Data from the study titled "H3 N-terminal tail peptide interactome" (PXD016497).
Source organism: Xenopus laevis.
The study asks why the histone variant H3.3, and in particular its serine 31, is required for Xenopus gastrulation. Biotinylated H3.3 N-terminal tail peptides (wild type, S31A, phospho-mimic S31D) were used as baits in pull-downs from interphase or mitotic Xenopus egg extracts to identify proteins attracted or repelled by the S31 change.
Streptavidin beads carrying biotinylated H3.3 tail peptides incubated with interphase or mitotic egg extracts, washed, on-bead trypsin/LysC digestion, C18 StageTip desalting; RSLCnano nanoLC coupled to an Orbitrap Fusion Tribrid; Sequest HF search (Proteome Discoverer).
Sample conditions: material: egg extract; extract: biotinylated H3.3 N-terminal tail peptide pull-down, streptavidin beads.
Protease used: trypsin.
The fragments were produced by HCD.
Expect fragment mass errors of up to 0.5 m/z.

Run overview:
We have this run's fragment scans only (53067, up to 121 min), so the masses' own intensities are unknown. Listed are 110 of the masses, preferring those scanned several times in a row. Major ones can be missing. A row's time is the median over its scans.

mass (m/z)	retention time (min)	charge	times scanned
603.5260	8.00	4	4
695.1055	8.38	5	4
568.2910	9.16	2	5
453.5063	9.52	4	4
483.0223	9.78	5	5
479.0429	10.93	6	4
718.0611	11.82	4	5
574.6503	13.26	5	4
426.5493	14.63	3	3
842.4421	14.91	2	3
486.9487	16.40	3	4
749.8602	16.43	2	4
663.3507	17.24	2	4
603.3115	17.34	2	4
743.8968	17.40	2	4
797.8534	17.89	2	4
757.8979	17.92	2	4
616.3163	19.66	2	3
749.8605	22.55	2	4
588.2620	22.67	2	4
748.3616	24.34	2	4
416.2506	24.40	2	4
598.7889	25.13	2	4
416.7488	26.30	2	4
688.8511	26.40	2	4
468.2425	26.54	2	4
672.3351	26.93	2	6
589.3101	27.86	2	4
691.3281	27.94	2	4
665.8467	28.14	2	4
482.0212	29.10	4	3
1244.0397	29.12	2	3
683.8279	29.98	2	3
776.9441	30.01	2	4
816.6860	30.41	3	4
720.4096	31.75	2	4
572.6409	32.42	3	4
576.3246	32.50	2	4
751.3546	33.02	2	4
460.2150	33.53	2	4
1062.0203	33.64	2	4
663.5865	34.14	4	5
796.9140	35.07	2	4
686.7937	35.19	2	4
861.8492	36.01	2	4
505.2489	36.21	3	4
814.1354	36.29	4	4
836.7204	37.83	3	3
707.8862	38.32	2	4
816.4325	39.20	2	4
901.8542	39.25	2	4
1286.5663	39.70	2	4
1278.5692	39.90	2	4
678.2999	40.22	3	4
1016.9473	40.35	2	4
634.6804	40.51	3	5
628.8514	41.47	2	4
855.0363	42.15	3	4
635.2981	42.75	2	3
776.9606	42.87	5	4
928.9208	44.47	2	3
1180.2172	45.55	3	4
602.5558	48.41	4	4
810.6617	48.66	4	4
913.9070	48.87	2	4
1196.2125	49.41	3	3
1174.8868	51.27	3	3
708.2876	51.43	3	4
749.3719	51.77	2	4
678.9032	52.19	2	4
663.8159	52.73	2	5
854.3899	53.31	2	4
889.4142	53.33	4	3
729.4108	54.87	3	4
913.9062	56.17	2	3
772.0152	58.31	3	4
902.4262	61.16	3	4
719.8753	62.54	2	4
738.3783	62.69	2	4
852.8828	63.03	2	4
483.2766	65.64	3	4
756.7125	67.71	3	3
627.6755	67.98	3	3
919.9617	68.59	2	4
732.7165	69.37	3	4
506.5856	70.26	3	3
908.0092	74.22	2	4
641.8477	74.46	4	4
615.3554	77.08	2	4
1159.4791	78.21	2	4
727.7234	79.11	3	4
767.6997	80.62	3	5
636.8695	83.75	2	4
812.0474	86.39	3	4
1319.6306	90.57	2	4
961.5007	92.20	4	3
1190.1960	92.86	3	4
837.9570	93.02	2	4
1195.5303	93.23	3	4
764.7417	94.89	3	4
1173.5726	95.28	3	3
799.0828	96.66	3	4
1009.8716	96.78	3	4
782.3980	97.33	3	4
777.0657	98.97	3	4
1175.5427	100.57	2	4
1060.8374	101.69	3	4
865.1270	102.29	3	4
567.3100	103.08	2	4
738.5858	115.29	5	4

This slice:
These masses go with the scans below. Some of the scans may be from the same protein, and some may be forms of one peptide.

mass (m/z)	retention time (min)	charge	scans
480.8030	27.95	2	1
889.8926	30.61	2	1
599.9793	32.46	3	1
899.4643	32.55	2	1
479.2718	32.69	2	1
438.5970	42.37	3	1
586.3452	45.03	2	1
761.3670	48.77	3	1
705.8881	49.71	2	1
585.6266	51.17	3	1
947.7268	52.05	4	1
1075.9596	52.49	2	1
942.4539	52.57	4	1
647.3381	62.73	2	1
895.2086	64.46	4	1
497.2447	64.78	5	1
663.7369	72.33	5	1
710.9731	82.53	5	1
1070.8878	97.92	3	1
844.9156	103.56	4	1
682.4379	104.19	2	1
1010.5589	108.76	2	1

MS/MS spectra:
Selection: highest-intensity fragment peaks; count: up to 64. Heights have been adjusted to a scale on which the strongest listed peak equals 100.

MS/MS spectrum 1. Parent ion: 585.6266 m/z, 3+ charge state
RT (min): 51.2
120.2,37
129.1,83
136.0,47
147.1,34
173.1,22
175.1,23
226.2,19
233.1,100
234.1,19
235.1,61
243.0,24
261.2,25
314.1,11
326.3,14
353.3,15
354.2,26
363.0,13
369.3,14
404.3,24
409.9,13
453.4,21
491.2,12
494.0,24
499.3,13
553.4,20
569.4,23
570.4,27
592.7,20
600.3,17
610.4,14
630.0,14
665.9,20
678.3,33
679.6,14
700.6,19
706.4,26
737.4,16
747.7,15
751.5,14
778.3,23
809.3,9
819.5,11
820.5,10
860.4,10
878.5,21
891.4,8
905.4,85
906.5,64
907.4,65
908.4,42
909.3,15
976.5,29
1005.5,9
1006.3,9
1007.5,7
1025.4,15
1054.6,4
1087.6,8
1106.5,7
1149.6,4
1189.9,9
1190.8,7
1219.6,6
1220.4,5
Assignment: FLFENQAPAHVYYR
Reliability: confident
Alternative assignments: -
Peak labels: 120.2: immonium F; 136.0: immonium Y; 175.1: y1; 233.1: a2; 261.2: b2; 326.3: y8³⁺ or b5²⁺; 369.3: y5²⁺ or y9³⁺; 453.4: y7²⁺; 499.3: y12³⁺; 569.4: b10-H2O²⁺; 600.3: y4; 700.6: b12-H2O²⁺; 737.4: y5; 747.7: y12²⁺; 905.4: y7; 906.5: y7 13C; 976.5: y8; 1087.6: y9-NH3

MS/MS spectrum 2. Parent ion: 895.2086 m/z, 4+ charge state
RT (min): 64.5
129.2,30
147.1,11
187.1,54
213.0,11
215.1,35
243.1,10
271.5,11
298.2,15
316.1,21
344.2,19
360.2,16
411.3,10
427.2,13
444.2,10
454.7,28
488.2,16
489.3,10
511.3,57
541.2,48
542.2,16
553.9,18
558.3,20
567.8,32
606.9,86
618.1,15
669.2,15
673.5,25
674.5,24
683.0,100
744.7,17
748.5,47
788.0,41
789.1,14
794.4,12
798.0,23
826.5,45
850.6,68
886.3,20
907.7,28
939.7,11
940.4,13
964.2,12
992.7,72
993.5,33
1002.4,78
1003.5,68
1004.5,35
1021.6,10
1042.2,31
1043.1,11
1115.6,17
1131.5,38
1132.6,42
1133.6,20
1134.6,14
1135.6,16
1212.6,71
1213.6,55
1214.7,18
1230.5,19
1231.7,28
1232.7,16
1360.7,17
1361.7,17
Assignment: LEEERHNLITEMVGLNPDFKPPADYKPPATR
Reliability: confident
Alternative assignments: -
Peak labels: 215.1: a2; 243.1: b2; 271.5: y5²⁺; 344.2: a3; 427.2: y4-NH3; 444.2: y4; 454.7: b7²⁺; 511.3: b8²⁺; 541.2: y5; 542.2: y5 13C; 558.3: y10²⁺; 567.8: b9²⁺; 606.9: y11²⁺; 669.2: y6; 683.0: b11²⁺; 744.7: y13²⁺; 748.5: b12²⁺; 794.4: b6; 798.0: b13²⁺; 826.5: b14²⁺; 850.6: y15²⁺; 907.7: y16²⁺; 940.4: b16²⁺; 964.2: y17²⁺; 992.7: y18²⁺; 1021.6: b8; 1042.2: y19²⁺; 1115.6: y10; 1135.6: b30³⁺; 1212.6: y11; 1213.6: y11 13C

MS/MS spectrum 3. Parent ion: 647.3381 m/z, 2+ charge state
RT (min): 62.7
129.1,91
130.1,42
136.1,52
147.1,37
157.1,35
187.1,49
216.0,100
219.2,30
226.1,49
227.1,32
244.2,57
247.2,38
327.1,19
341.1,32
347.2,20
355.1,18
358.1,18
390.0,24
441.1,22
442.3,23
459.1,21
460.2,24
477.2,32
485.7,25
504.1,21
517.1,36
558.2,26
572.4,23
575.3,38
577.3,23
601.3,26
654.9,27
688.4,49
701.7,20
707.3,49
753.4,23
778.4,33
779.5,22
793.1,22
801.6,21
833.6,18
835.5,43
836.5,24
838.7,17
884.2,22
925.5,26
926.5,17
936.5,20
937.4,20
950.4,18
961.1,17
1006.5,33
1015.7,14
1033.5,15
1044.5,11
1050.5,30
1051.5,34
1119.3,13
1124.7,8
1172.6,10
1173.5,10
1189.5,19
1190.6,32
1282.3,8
Assignment: NENTFLDLTVK
Reliability: confident
Alternative assignments: -
Peak labels: 129.1: y1-H2O; 147.1: y1; 216.0: a2; 226.1: b2-H2O; 244.2: b2; 341.1: b3-NH3; 347.2: y3; 358.1: b3; 441.1: b4-H2O; 459.1: b4; 460.2: y4; 575.3: y5; 688.4: y6; 835.5: y7; 836.5: y7 13C; 936.5: y8; 1033.5: y9-NH3; 1050.5: y9

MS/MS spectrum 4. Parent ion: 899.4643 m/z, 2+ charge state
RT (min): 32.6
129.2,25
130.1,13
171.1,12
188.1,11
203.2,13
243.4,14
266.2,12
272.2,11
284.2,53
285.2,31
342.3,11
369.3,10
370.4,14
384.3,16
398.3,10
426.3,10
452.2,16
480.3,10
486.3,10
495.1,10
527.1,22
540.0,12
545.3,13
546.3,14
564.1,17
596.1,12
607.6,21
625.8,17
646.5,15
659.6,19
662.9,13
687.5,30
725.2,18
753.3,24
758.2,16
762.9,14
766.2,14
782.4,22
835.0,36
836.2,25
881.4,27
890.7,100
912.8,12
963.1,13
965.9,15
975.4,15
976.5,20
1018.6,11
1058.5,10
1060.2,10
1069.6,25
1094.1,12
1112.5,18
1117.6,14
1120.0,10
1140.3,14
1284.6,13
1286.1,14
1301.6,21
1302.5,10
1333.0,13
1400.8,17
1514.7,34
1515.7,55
Assignment: LGNLVENNERIFDHK
Reliability: confident
Alternative assignments: -
Peak labels: 129.2: y1-H2O; 171.1: b2; 266.2: y2-H2O; 284.2: y2; 398.3: b4; 480.3: b5-NH3; 546.3: y4; 890.7: precursor-H2O²⁺; 1058.5: y8; 1301.6: y10; 1302.5: y10 13C; 1400.8: y11; 1514.7: b13

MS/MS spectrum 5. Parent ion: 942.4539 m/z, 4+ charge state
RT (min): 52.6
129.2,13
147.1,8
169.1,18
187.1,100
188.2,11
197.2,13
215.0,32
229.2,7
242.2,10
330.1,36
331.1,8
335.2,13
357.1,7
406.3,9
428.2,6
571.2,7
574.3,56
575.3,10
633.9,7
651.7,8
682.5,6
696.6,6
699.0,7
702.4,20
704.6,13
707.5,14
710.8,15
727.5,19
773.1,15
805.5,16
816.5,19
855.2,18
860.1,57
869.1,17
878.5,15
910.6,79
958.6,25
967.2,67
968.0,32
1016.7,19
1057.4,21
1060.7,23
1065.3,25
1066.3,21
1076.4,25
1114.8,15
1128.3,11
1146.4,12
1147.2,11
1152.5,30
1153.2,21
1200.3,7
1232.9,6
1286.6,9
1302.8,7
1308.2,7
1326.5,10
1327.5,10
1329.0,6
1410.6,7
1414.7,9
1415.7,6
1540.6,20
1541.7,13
Assignment: TIDLGAAAHYTGDQGS[+79.9663]PVLTSSNQNQASTVKPAATSK
Reliability: probable
Alternative assignments: -
Peak labels: 129.2: y1-H2O; 147.1: y1; 187.1: a2; 197.2: b2-H2O; 215.0: b2; 330.1: b3; 335.2: y3; 357.1: b8²⁺; 406.3: y4; 571.2: b6; 574.3: y6; 575.3: y6 13C; 702.4: y7; 773.1: y15²⁺; 816.5: y16²⁺; 860.1: y17²⁺; 869.1: b18-H3PO4²⁺; 910.6: y18²⁺; 967.2: y19²⁺; 1016.7: y20²⁺; 1060.7: y11; 1065.3: y21²⁺ or b31³⁺; 1128.3: y23-H3PO4²⁺; 1286.6: b13; 1302.8: y13; 1329.0: y27-H3PO4²⁺; 1410.6: y28-H3PO4²⁺; 1414.7: b14; 1415.7: b14 13C; 1540.6: b16-H3PO4; 1541.7: b16-H3PO4 13C

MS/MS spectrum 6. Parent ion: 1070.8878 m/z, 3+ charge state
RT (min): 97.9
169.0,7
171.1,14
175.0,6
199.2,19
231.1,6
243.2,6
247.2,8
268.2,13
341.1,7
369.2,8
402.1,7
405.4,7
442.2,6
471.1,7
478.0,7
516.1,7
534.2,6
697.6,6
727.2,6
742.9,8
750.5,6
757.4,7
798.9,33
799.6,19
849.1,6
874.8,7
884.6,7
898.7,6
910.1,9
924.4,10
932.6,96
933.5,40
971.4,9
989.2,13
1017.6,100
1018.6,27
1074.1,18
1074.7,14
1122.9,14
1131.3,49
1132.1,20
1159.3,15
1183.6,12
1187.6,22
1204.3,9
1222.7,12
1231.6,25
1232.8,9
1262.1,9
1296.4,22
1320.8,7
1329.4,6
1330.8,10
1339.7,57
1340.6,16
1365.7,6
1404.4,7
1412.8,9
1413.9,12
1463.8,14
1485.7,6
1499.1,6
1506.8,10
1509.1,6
Assignment: VVSTFSESLNIGIPAVPTNSFQLESDFRR
Reliability: confident
Alternative assignments: -
Peak labels: 171.1: a2; 175.0: y1; 199.2: b2; 268.2: b3-H2O; 369.2: b4-H2O; 405.4: y6²⁺; 534.2: b5; 798.9: y13²⁺ or b16-H2O²⁺; 932.6: y16²⁺; 989.2: y17²⁺; 1017.6: y18²⁺; 1074.1: y19²⁺; 1131.3: y20²⁺; 1187.6: y21²⁺; 1231.6: y22²⁺; 1339.7: y24²⁺; 1412.8: y25²⁺; 1506.8: y27²⁺

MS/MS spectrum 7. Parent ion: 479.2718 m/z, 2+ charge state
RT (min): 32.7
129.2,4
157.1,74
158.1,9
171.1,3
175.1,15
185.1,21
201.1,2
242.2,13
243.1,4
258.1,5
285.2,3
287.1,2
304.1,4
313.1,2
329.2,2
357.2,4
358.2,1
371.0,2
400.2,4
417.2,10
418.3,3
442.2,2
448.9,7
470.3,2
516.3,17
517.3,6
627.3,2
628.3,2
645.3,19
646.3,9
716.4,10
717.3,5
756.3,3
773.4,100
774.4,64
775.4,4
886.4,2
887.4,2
Assignment: ALGAEVLER
Reliability: confident
Alternative assignments: -
Peak labels: 157.1: a2 or y1-H2O; 175.1: y1; 185.1: b2; 242.2: b3; 285.2: a4; 287.1: y2-NH3; 304.1: y2; 313.1: b4; 400.2: y3-NH3; 417.2: y3; 418.3: y3 13C; 442.2: b5; 470.3: precursor-H2O²⁺; 516.3: y4; 517.3: y4 13C; 627.3: y5-H2O; 645.3: y5; 646.3: y5 13C; 716.4: y6; 717.3: y6 13C; 756.3: y7-NH3; 773.4: y7; 774.4: y7 13C; 886.4: y8

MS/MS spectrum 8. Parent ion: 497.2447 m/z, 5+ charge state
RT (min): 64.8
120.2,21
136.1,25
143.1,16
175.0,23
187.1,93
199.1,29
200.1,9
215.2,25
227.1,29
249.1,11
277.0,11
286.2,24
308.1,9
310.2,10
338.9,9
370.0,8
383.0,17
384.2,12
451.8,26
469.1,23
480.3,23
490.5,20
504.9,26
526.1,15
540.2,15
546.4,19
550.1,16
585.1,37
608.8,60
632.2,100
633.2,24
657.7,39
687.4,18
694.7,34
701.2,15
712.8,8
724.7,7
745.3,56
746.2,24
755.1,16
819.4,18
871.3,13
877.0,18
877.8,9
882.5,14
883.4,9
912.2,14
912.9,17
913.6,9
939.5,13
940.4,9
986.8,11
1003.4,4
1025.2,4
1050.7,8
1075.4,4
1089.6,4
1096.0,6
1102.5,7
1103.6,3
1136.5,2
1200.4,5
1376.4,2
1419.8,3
Assignment: TLAPEFADELRHYGHIYMYR
Reliability: confident
Alternative assignments: -
Peak labels: 120.2: immonium F; 136.1: immonium Y; 175.0: y1; 187.1: a2; 215.2: b2; 286.2: b3; 383.0: b4; 469.1: y3; 585.1: y13³⁺; 608.8: y14³⁺; 632.2: y4; 633.2: y4 13C; 657.7: y15³⁺; 694.7: y16-H2O³⁺; 745.3: y5; 746.2: y5 13C; 755.1: y11²⁺; 819.4: y12²⁺; 877.0: y13²⁺; 882.5: y6; 883.4: y6 13C; 912.9: y14²⁺; 939.5: y7; 940.4: y7 13C; 1050.7: y16²⁺; 1102.5: y8; 1103.6: y8 13C

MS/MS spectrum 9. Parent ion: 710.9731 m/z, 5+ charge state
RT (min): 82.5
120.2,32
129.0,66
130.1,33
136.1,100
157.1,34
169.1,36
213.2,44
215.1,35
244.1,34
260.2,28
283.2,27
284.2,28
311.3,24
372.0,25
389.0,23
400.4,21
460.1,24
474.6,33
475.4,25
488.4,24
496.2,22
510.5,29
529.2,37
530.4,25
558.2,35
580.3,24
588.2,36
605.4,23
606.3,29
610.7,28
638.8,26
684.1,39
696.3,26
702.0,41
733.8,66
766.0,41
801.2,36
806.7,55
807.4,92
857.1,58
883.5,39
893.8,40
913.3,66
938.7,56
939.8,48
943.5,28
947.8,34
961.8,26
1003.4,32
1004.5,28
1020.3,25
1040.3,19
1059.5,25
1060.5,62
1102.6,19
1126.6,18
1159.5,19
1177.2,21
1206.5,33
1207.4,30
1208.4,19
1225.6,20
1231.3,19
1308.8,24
Assignment: FYNAHIQEVGAENGPVIVFVEELGDKHAVQLK
Reliability: probable
Alternative assignments: -
Peak labels: 120.2: immonium F; 129.0: y1-H2O; 136.1: immonium Y; 244.1: y4²⁺; 260.2: y2; 283.2: a2; 311.3: b2; 496.2: b4; 558.2: y5; 580.3: b10²⁺; 684.1: y12²⁺; 766.0: b14²⁺; 913.3: y16²⁺; 938.7: y8; 1003.4: b8; 1102.6: b9; 1159.5: b10; 1225.6: y23²⁺

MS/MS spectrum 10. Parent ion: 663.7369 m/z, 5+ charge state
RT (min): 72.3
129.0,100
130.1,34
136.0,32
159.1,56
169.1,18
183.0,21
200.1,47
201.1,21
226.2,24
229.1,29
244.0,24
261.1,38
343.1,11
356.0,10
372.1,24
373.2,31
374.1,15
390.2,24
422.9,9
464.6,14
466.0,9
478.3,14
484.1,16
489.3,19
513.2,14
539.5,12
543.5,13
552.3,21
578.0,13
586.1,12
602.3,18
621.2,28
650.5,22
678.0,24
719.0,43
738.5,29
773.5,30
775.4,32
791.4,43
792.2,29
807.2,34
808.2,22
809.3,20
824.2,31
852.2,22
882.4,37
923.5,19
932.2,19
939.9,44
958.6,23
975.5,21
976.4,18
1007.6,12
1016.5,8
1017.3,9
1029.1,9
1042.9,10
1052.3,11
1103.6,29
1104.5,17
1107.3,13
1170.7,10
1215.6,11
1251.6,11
Assignment: NIIHGSDSVESANKEIALWFKDEELVENK
Reliability: confident
Alternative assignments: -
Peak labels: 129.0: y1-H2O; 159.1: immonium W; 200.1: a2; 244.0: y2-NH3; 261.1: y2; 372.1: y3-H2O; 390.2: y3; 478.3: b4; 489.3: y4; 552.3: y9²⁺; 602.3: y5; 719.0: y11²⁺; 775.4: y12²⁺; 791.4: b15²⁺; 824.2: b8; 923.5: b9; 932.2: y15²⁺; 939.9: b18²⁺; 975.5: y8; 1052.3: b10; 1103.6: y9; 1104.5: y9 13C; 1170.7: b21²⁺

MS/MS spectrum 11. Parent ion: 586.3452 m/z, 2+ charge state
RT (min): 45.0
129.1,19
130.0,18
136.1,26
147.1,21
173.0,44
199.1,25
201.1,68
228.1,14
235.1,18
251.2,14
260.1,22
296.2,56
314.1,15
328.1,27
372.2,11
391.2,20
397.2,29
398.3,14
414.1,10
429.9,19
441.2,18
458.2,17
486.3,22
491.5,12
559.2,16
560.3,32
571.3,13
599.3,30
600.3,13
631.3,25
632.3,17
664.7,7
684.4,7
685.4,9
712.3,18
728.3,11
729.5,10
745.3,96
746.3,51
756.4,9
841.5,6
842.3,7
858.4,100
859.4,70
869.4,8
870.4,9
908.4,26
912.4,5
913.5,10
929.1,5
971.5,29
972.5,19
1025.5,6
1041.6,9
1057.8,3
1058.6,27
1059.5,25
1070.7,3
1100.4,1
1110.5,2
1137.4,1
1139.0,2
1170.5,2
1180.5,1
Assignment: LSILNAYHLK
Reliability: confident
Alternative assignments: -
Peak labels: 129.1: y1-H2O; 136.1: immonium Y; 147.1: y1; 173.0: a2; 201.1: b2; 260.1: y2; 296.2: b3-H2O; 314.1: b3; 397.2: y3; 429.9: y7²⁺; 486.3: y8²⁺; 560.3: y4; 631.3: y5; 728.3: y6-NH3; 745.3: y6; 746.3: y6 13C; 841.5: y7-NH3; 858.4: y7; 859.4: y7 13C; 912.4: b8; 971.5: y8; 972.5: y8 13C; 1025.5: b9; 1058.6: y9

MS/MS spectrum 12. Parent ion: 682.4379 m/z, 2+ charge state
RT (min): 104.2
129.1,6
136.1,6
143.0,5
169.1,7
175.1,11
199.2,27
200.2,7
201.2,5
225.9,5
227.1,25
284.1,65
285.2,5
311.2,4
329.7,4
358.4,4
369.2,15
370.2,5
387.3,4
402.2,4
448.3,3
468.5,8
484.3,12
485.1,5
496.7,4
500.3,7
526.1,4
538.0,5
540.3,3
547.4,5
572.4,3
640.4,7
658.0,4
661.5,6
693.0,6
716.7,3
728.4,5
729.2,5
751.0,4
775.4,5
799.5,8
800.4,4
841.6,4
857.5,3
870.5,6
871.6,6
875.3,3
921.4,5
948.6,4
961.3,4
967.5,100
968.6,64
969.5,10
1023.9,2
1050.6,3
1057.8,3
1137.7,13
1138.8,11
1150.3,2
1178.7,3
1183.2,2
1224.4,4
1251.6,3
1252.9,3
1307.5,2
Assignment: LIGIPAALDIIVR
Reliability: confident
Alternative assignments: -
Peak labels: 175.1: y1; 199.2: a2; 227.1: b2; 284.1: b3; 369.2: a4 or y3-H2O; 387.3: y3; 484.3: y9²⁺; 500.3: y4; 547.4: b6-H2O; 728.4: y6; 799.5: y7; 800.4: y7 13C; 870.5: y8; 967.5: y9; 968.6: y9 13C; 1137.7: y11; 1138.8: y11 13C

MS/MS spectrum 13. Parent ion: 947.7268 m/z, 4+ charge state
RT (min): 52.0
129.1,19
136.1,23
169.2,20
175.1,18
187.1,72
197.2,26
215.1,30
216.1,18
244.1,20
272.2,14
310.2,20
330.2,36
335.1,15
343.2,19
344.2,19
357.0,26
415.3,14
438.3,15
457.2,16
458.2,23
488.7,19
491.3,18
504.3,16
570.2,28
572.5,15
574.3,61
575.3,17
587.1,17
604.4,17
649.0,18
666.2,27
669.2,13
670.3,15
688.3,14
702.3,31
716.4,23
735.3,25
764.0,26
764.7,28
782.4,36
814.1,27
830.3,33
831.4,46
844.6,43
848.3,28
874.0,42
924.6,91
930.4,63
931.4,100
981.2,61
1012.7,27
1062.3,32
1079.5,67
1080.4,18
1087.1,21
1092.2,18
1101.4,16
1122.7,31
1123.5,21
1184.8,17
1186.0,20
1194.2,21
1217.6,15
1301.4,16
Assignment: TIDLGAAAHYTGDQESPVLTSSNQNQVSTVKPAATSK isolated at M+1
Reliability: probable
Alternative assignments: -
Peak labels: 129.1: y1-H2O; 136.1: immonium Y; 187.1: a2; 197.2: b2-H2O; 215.1: b2; 330.2: b3; 335.1: y3; 574.3: y6; 575.3: y6 13C; 702.3: y7; 830.3: y16²⁺; 874.0: y17²⁺; 924.6: y18²⁺; 981.2: y19²⁺; 1079.5: y21²⁺; 1122.7: y22²⁺

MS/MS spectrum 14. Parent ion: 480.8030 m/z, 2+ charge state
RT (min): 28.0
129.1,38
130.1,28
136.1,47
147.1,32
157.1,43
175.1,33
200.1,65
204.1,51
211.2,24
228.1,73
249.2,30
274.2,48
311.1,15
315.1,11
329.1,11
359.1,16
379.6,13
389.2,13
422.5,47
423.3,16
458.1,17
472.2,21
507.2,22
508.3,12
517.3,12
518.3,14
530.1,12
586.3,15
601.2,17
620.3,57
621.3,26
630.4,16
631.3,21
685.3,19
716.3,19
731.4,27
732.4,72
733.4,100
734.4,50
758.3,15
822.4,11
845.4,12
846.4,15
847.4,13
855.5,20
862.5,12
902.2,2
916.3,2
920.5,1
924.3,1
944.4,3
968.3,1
Assignment: none found

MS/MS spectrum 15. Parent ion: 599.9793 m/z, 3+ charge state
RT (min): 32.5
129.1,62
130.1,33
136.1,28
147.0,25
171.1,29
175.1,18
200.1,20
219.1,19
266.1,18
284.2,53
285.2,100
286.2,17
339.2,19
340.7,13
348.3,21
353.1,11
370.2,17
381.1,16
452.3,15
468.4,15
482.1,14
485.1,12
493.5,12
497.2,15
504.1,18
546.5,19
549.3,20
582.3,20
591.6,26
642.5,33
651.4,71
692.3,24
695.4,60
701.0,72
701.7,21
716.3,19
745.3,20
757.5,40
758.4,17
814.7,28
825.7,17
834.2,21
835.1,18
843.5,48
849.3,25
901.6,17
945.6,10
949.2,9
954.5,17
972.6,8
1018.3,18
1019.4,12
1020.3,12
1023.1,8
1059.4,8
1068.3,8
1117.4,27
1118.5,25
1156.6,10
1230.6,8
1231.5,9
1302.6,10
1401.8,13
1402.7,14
The same neutral mass as scan 4, in a different charge state and at about the same time. Recurring here: that scan's b2, y2 and y4.
Assignment: LGNLVENNERIFDHK
Reliability: confident
Alternative assignments: -
Peak labels: 129.1: y1-H2O; 147.0: y1; 171.1: b2; 266.1: y2-H2O; 284.2: y2; 285.2: b3; 497.2: b5; 546.5: y4; 651.4: y10²⁺; 701.0: y11²⁺; 757.5: y12²⁺; 814.7: y13²⁺

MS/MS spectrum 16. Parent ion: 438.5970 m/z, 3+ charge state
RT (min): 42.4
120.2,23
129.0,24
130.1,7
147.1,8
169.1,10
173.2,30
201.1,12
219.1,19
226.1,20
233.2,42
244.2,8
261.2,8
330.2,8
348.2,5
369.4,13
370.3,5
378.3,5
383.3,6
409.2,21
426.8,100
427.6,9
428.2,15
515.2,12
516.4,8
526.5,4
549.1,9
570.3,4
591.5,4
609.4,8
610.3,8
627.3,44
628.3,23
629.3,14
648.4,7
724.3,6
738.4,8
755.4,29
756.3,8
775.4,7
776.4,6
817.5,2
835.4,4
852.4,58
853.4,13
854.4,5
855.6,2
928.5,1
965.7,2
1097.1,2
Assignment: LFSLPQGGRLPK isolated at M+1
Reliability: confident
Alternative assignments: -
Peak labels: 120.2: immonium F; 129.0: y1-H2O; 147.1: y1; 226.1: y2-H2O; 233.2: a2; 244.2: y2; 261.2: b2; 330.2: b3-H2O; 348.2: b3; 378.3: y7²⁺; 426.8: y8²⁺; 570.3: y5; 591.5: y11-H2O²⁺; 610.3: y6-NH3; 627.3: y6; 628.3: y6 13C; 738.4: y7-NH3; 755.4: y7; 756.3: y7 13C; 835.4: y8-NH3; 852.4: y8; 853.4: y8 13C; 965.7: y9

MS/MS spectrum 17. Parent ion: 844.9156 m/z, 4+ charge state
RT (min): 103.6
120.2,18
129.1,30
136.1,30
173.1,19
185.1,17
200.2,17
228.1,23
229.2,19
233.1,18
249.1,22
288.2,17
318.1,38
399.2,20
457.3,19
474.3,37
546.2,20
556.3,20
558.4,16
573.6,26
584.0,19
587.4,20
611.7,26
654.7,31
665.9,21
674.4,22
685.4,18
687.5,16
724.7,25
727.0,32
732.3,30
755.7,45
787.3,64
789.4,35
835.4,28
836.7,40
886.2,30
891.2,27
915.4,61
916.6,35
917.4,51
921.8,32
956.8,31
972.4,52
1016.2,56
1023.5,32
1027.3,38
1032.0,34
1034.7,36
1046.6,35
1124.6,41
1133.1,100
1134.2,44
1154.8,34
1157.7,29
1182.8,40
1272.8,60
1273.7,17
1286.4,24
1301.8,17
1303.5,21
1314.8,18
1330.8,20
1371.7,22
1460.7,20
Assignment: unidentified

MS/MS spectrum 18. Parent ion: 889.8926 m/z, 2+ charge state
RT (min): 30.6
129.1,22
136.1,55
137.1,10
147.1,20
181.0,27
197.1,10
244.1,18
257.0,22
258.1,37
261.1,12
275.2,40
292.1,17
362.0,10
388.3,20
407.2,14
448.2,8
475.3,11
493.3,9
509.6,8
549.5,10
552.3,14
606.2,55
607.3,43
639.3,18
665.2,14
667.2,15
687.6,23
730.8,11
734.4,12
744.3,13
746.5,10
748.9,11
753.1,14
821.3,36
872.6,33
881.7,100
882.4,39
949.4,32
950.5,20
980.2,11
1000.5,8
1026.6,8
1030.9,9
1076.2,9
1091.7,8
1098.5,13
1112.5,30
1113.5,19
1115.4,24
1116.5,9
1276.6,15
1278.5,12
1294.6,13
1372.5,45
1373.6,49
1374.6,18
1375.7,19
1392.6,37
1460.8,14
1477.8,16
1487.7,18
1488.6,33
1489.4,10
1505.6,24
Assignment: YQDPYYQSQPGYGGR
Reliability: confident
Alternative assignments: -
Peak labels: 275.2: b2-NH3; 292.1: b2; 407.2: b3; 475.3: y9²⁺; 606.2: y6; 639.3: a5; 667.2: b5; 734.4: y7; 744.3: y13²⁺; 821.3: y8; 881.7: precursor-NH3²⁺; 949.4: y9; 950.5: y9 13C; 1112.5: y10; 1113.5: y10 13C; 1372.5: y12; 1487.7: y13

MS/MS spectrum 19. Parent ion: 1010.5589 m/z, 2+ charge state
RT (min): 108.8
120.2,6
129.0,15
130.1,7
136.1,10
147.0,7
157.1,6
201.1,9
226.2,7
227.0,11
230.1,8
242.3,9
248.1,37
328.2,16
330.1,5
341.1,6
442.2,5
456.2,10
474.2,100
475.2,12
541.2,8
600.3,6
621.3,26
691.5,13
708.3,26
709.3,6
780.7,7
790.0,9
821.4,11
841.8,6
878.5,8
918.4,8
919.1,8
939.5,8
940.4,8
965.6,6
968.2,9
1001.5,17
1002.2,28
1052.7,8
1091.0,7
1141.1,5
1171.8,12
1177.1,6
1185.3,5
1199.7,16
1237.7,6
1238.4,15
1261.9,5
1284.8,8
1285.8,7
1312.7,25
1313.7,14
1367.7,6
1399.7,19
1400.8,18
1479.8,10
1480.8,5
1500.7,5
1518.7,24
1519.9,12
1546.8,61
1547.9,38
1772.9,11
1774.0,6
Relative to scan 7, the neutral mass is about 1062.57 Da heavier. The peaks in common include scan 7's b3 and b5. Moved by the same mass: scan 7's y1 to 1237.7 (y10 here), y3 to 1479.8 (y12 here).
Assignment: ALGAEVLERLFLSFPQ[+0.9840]TK
Reliability: confident
Alternative assignments: -
Peak labels: 120.2: immonium F; 129.0: y1-H2O; 147.0: y1; 157.1: a2; 230.1: y2-H2O; 242.3: b3; 248.1: y2; 442.2: b5; 456.2: y4-H2O; 474.2: y4; 475.2: y4 13C; 541.2: b6; 600.3: b11²⁺; 621.3: y5; 708.3: y6; 709.3: y6 13C; 790.0: y13²⁺; 821.4: y7; 918.4: y16²⁺; 939.5: b9; 1001.5: precursor-H2O²⁺; 1052.7: b10; 1199.7: b11; 1237.7: y10; 1312.7: b12; 1313.7: b12 13C; 1399.7: b13; 1400.8: b13 13C; 1479.8: y12; 1480.8: y12 13C; 1546.8: b14; 1547.9: b14 13C; 1772.9: b16; 1774.0: b16 13C

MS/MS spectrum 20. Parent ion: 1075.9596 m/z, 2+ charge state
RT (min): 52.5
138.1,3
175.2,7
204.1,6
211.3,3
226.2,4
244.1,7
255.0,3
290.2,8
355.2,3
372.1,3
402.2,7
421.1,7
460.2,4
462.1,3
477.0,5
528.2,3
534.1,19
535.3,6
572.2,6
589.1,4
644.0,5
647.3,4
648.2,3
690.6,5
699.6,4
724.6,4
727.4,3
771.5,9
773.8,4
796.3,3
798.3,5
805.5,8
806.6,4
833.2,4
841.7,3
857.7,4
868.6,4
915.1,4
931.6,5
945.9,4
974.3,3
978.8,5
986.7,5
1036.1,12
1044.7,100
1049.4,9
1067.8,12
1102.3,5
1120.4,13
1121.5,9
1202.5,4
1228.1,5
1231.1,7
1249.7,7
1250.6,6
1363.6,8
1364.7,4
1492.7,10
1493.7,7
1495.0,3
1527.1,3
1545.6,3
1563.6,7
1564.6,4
Assignment: SEQDQAENEAEDSAILMDR
Reliability: confident
Alternative assignments: -
Peak labels: 175.2: y1; 290.2: y2; 421.1: y3; 460.2: b4; 534.1: y4; 535.3: y4 13C; 647.3: y5; 771.5: b7-NH3; 805.5: y7; 806.6: y7 13C; 1049.4: y9; 1067.8: precursor-NH3²⁺; 1102.3: b10; 1120.4: y10; 1121.5: y10 13C; 1249.7: y11; 1250.6: y11 13C; 1363.6: y12; 1364.7: y12 13C; 1492.7: y13; 1493.7: y13 13C; 1545.6: y14-H2O; 1563.6: y14; 1564.6: y14 13C

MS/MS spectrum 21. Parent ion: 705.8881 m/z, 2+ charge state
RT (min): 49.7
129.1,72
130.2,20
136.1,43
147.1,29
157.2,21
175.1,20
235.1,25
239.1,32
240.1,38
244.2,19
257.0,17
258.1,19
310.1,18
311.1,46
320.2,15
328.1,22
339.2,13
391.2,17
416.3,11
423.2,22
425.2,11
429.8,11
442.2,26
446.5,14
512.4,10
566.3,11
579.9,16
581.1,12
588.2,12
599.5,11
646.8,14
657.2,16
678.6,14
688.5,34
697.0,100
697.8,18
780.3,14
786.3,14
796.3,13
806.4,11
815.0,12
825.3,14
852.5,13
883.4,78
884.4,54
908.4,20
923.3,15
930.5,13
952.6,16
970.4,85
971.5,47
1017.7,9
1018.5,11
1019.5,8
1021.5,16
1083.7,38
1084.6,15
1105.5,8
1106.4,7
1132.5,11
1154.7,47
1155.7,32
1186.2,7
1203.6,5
Assignment: QQAISPEQILQR
Reliability: confident
Alternative assignments: -
Peak labels: 157.2: y1-H2O; 175.1: y1; 239.1: b2-H2O; 240.1: b2-NH3; 257.0: b2; 310.1: b3-H2O; 311.1: b3-NH3; 328.1: b3; 416.3: y3; 423.2: b4-H2O; 442.2: y7²⁺; 697.0: precursor-H2O²⁺; 786.3: y6; 883.4: y7; 884.4: y7 13C; 970.4: y8; 971.5: y8 13C; 1083.7: y9; 1084.6: y9 13C; 1154.7: y10; 1155.7: y10 13C

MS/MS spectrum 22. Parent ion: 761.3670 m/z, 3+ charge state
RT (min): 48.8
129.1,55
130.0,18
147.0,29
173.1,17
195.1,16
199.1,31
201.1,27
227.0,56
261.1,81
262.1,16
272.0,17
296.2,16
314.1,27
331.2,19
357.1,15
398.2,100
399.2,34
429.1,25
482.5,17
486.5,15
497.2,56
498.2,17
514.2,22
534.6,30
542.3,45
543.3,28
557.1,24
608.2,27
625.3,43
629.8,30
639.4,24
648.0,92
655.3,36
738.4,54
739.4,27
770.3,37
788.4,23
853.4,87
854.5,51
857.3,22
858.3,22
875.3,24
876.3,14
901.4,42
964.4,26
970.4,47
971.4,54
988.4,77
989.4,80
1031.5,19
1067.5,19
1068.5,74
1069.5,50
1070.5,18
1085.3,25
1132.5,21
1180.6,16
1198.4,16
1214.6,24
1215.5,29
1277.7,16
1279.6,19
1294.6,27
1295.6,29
Assignment: ISFGHIDMSPESQDLQVHGGK
Reliability: confident
Alternative assignments: -
Peak labels: 129.1: y1-H2O; 147.0: y1; 173.1: a2; 201.1: b2; 261.1: y3; 357.1: y10³⁺; 398.2: y4; 399.2: y4 13C; 497.2: y5; 498.2: y5 13C; 514.2: a5; 542.3: b5; 608.2: b11²⁺ or y6-NH3; 625.3: y6; 648.0: y12²⁺; 655.3: b6; 738.4: y7; 739.4: y7 13C; 770.3: b7; 853.4: y8; 854.5: y8 13C; 901.4: b8; 964.4: y9-NH3; 970.4: b9-H2O; 988.4: b9; 1068.5: y10 or b20²⁺; 1180.6: y11-NH3; 1214.6: b11; 1294.6: y12

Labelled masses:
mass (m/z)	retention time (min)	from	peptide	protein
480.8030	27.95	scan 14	unassigned	-
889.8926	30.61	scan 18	YQDPYYQSQPGYGGR	lpp.L
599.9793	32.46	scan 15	LGNLVENNERIFDHK	eif3c
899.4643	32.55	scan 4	LGNLVENNERIFDHK	eif3c
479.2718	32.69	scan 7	ALGAEVLER	MGC82602 protein (Q6GPU5)
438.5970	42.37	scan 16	LFSLPQGGRLPK isolated at M+1	zar2.L (or a close relative)
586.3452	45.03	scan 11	LSILNAYHLK	MGC82602 protein (Q6GPU5)
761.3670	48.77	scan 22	ISFGHIDMSPESQDLQVHGGK	MGC82602 protein (Q6GPU5)
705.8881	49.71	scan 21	QQAISPEQILQR	ehhadh.S
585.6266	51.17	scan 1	FLFENQAPAHVYYR	u2surp.L
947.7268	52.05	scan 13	TIDLGAAAHYTGDQESPVLTSSNQNQVSTVKPAATSK isolated at M+1	a variant or close relative of clint1.S
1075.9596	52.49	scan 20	SEQDQAENEAEDSAILMDR	eif3c
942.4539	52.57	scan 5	TIDLGAAAHYTGDQGS[+79.9663]PVLTSSNQNQASTVKPAATSK	clint1.S
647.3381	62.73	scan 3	NENTFLDLTVK	UTP--glucose-1-phosphate uridylyltransferase (A0A974CVQ8)
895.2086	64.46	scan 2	LEEERHNLITEMVGLNPDFKPPADYKPPATR	Branchpoint-bridging protein (A0A974CX82)
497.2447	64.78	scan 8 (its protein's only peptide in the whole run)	TLAPEFADELRHYGHIYMYR	uroc1.L (rests on one peptide)
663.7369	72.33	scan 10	NIIHGSDSVESANKEIALWFKDEELVENK	Nucleoside diphosphate kinase A1 (P70010)
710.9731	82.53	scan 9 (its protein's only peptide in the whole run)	FYNAHIQEVGAENGPVIVFVEELGDKHAVQLK	otud4.S (rests on one peptide)
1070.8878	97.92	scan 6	VVSTFSESLNIGIPAVPTNSFQLESDFRR	rpap3
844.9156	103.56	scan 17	unassigned	-
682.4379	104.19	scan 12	LIGIPAALDIIVR	ehhadh.S
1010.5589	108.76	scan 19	ALGAEVLERLFLSFPQ[+0.9840]TK	MGC82602 protein (Q6GPU5)

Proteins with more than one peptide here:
- Scans 4, 15 and 20: 2 peptides of Eukaryotic translation initiation factor 3 subunit C (eif3c, Q4QR58). These scans cover residues 534-552 and 865-879 of its 926 residues.
- Scans 5 and 13: 2 peptides of Clathrin interactor 1 S homeolog (clint1.S, Q63ZU4) or of its close relatives.
- Scans 7, 11, 19 and 22: 4 peptides of MGC82602 protein (MGC82602, Q6GPU5). These scans cover residues 24-62 and 84-93 of its 142 residues.
- Scans 12 and 21: 2 peptides of Peroxisomal bifunctional enzyme (ehhadh.S, A0A1L8EPM2). These scans cover residues 142-154 and 615-626 of its 727 residues.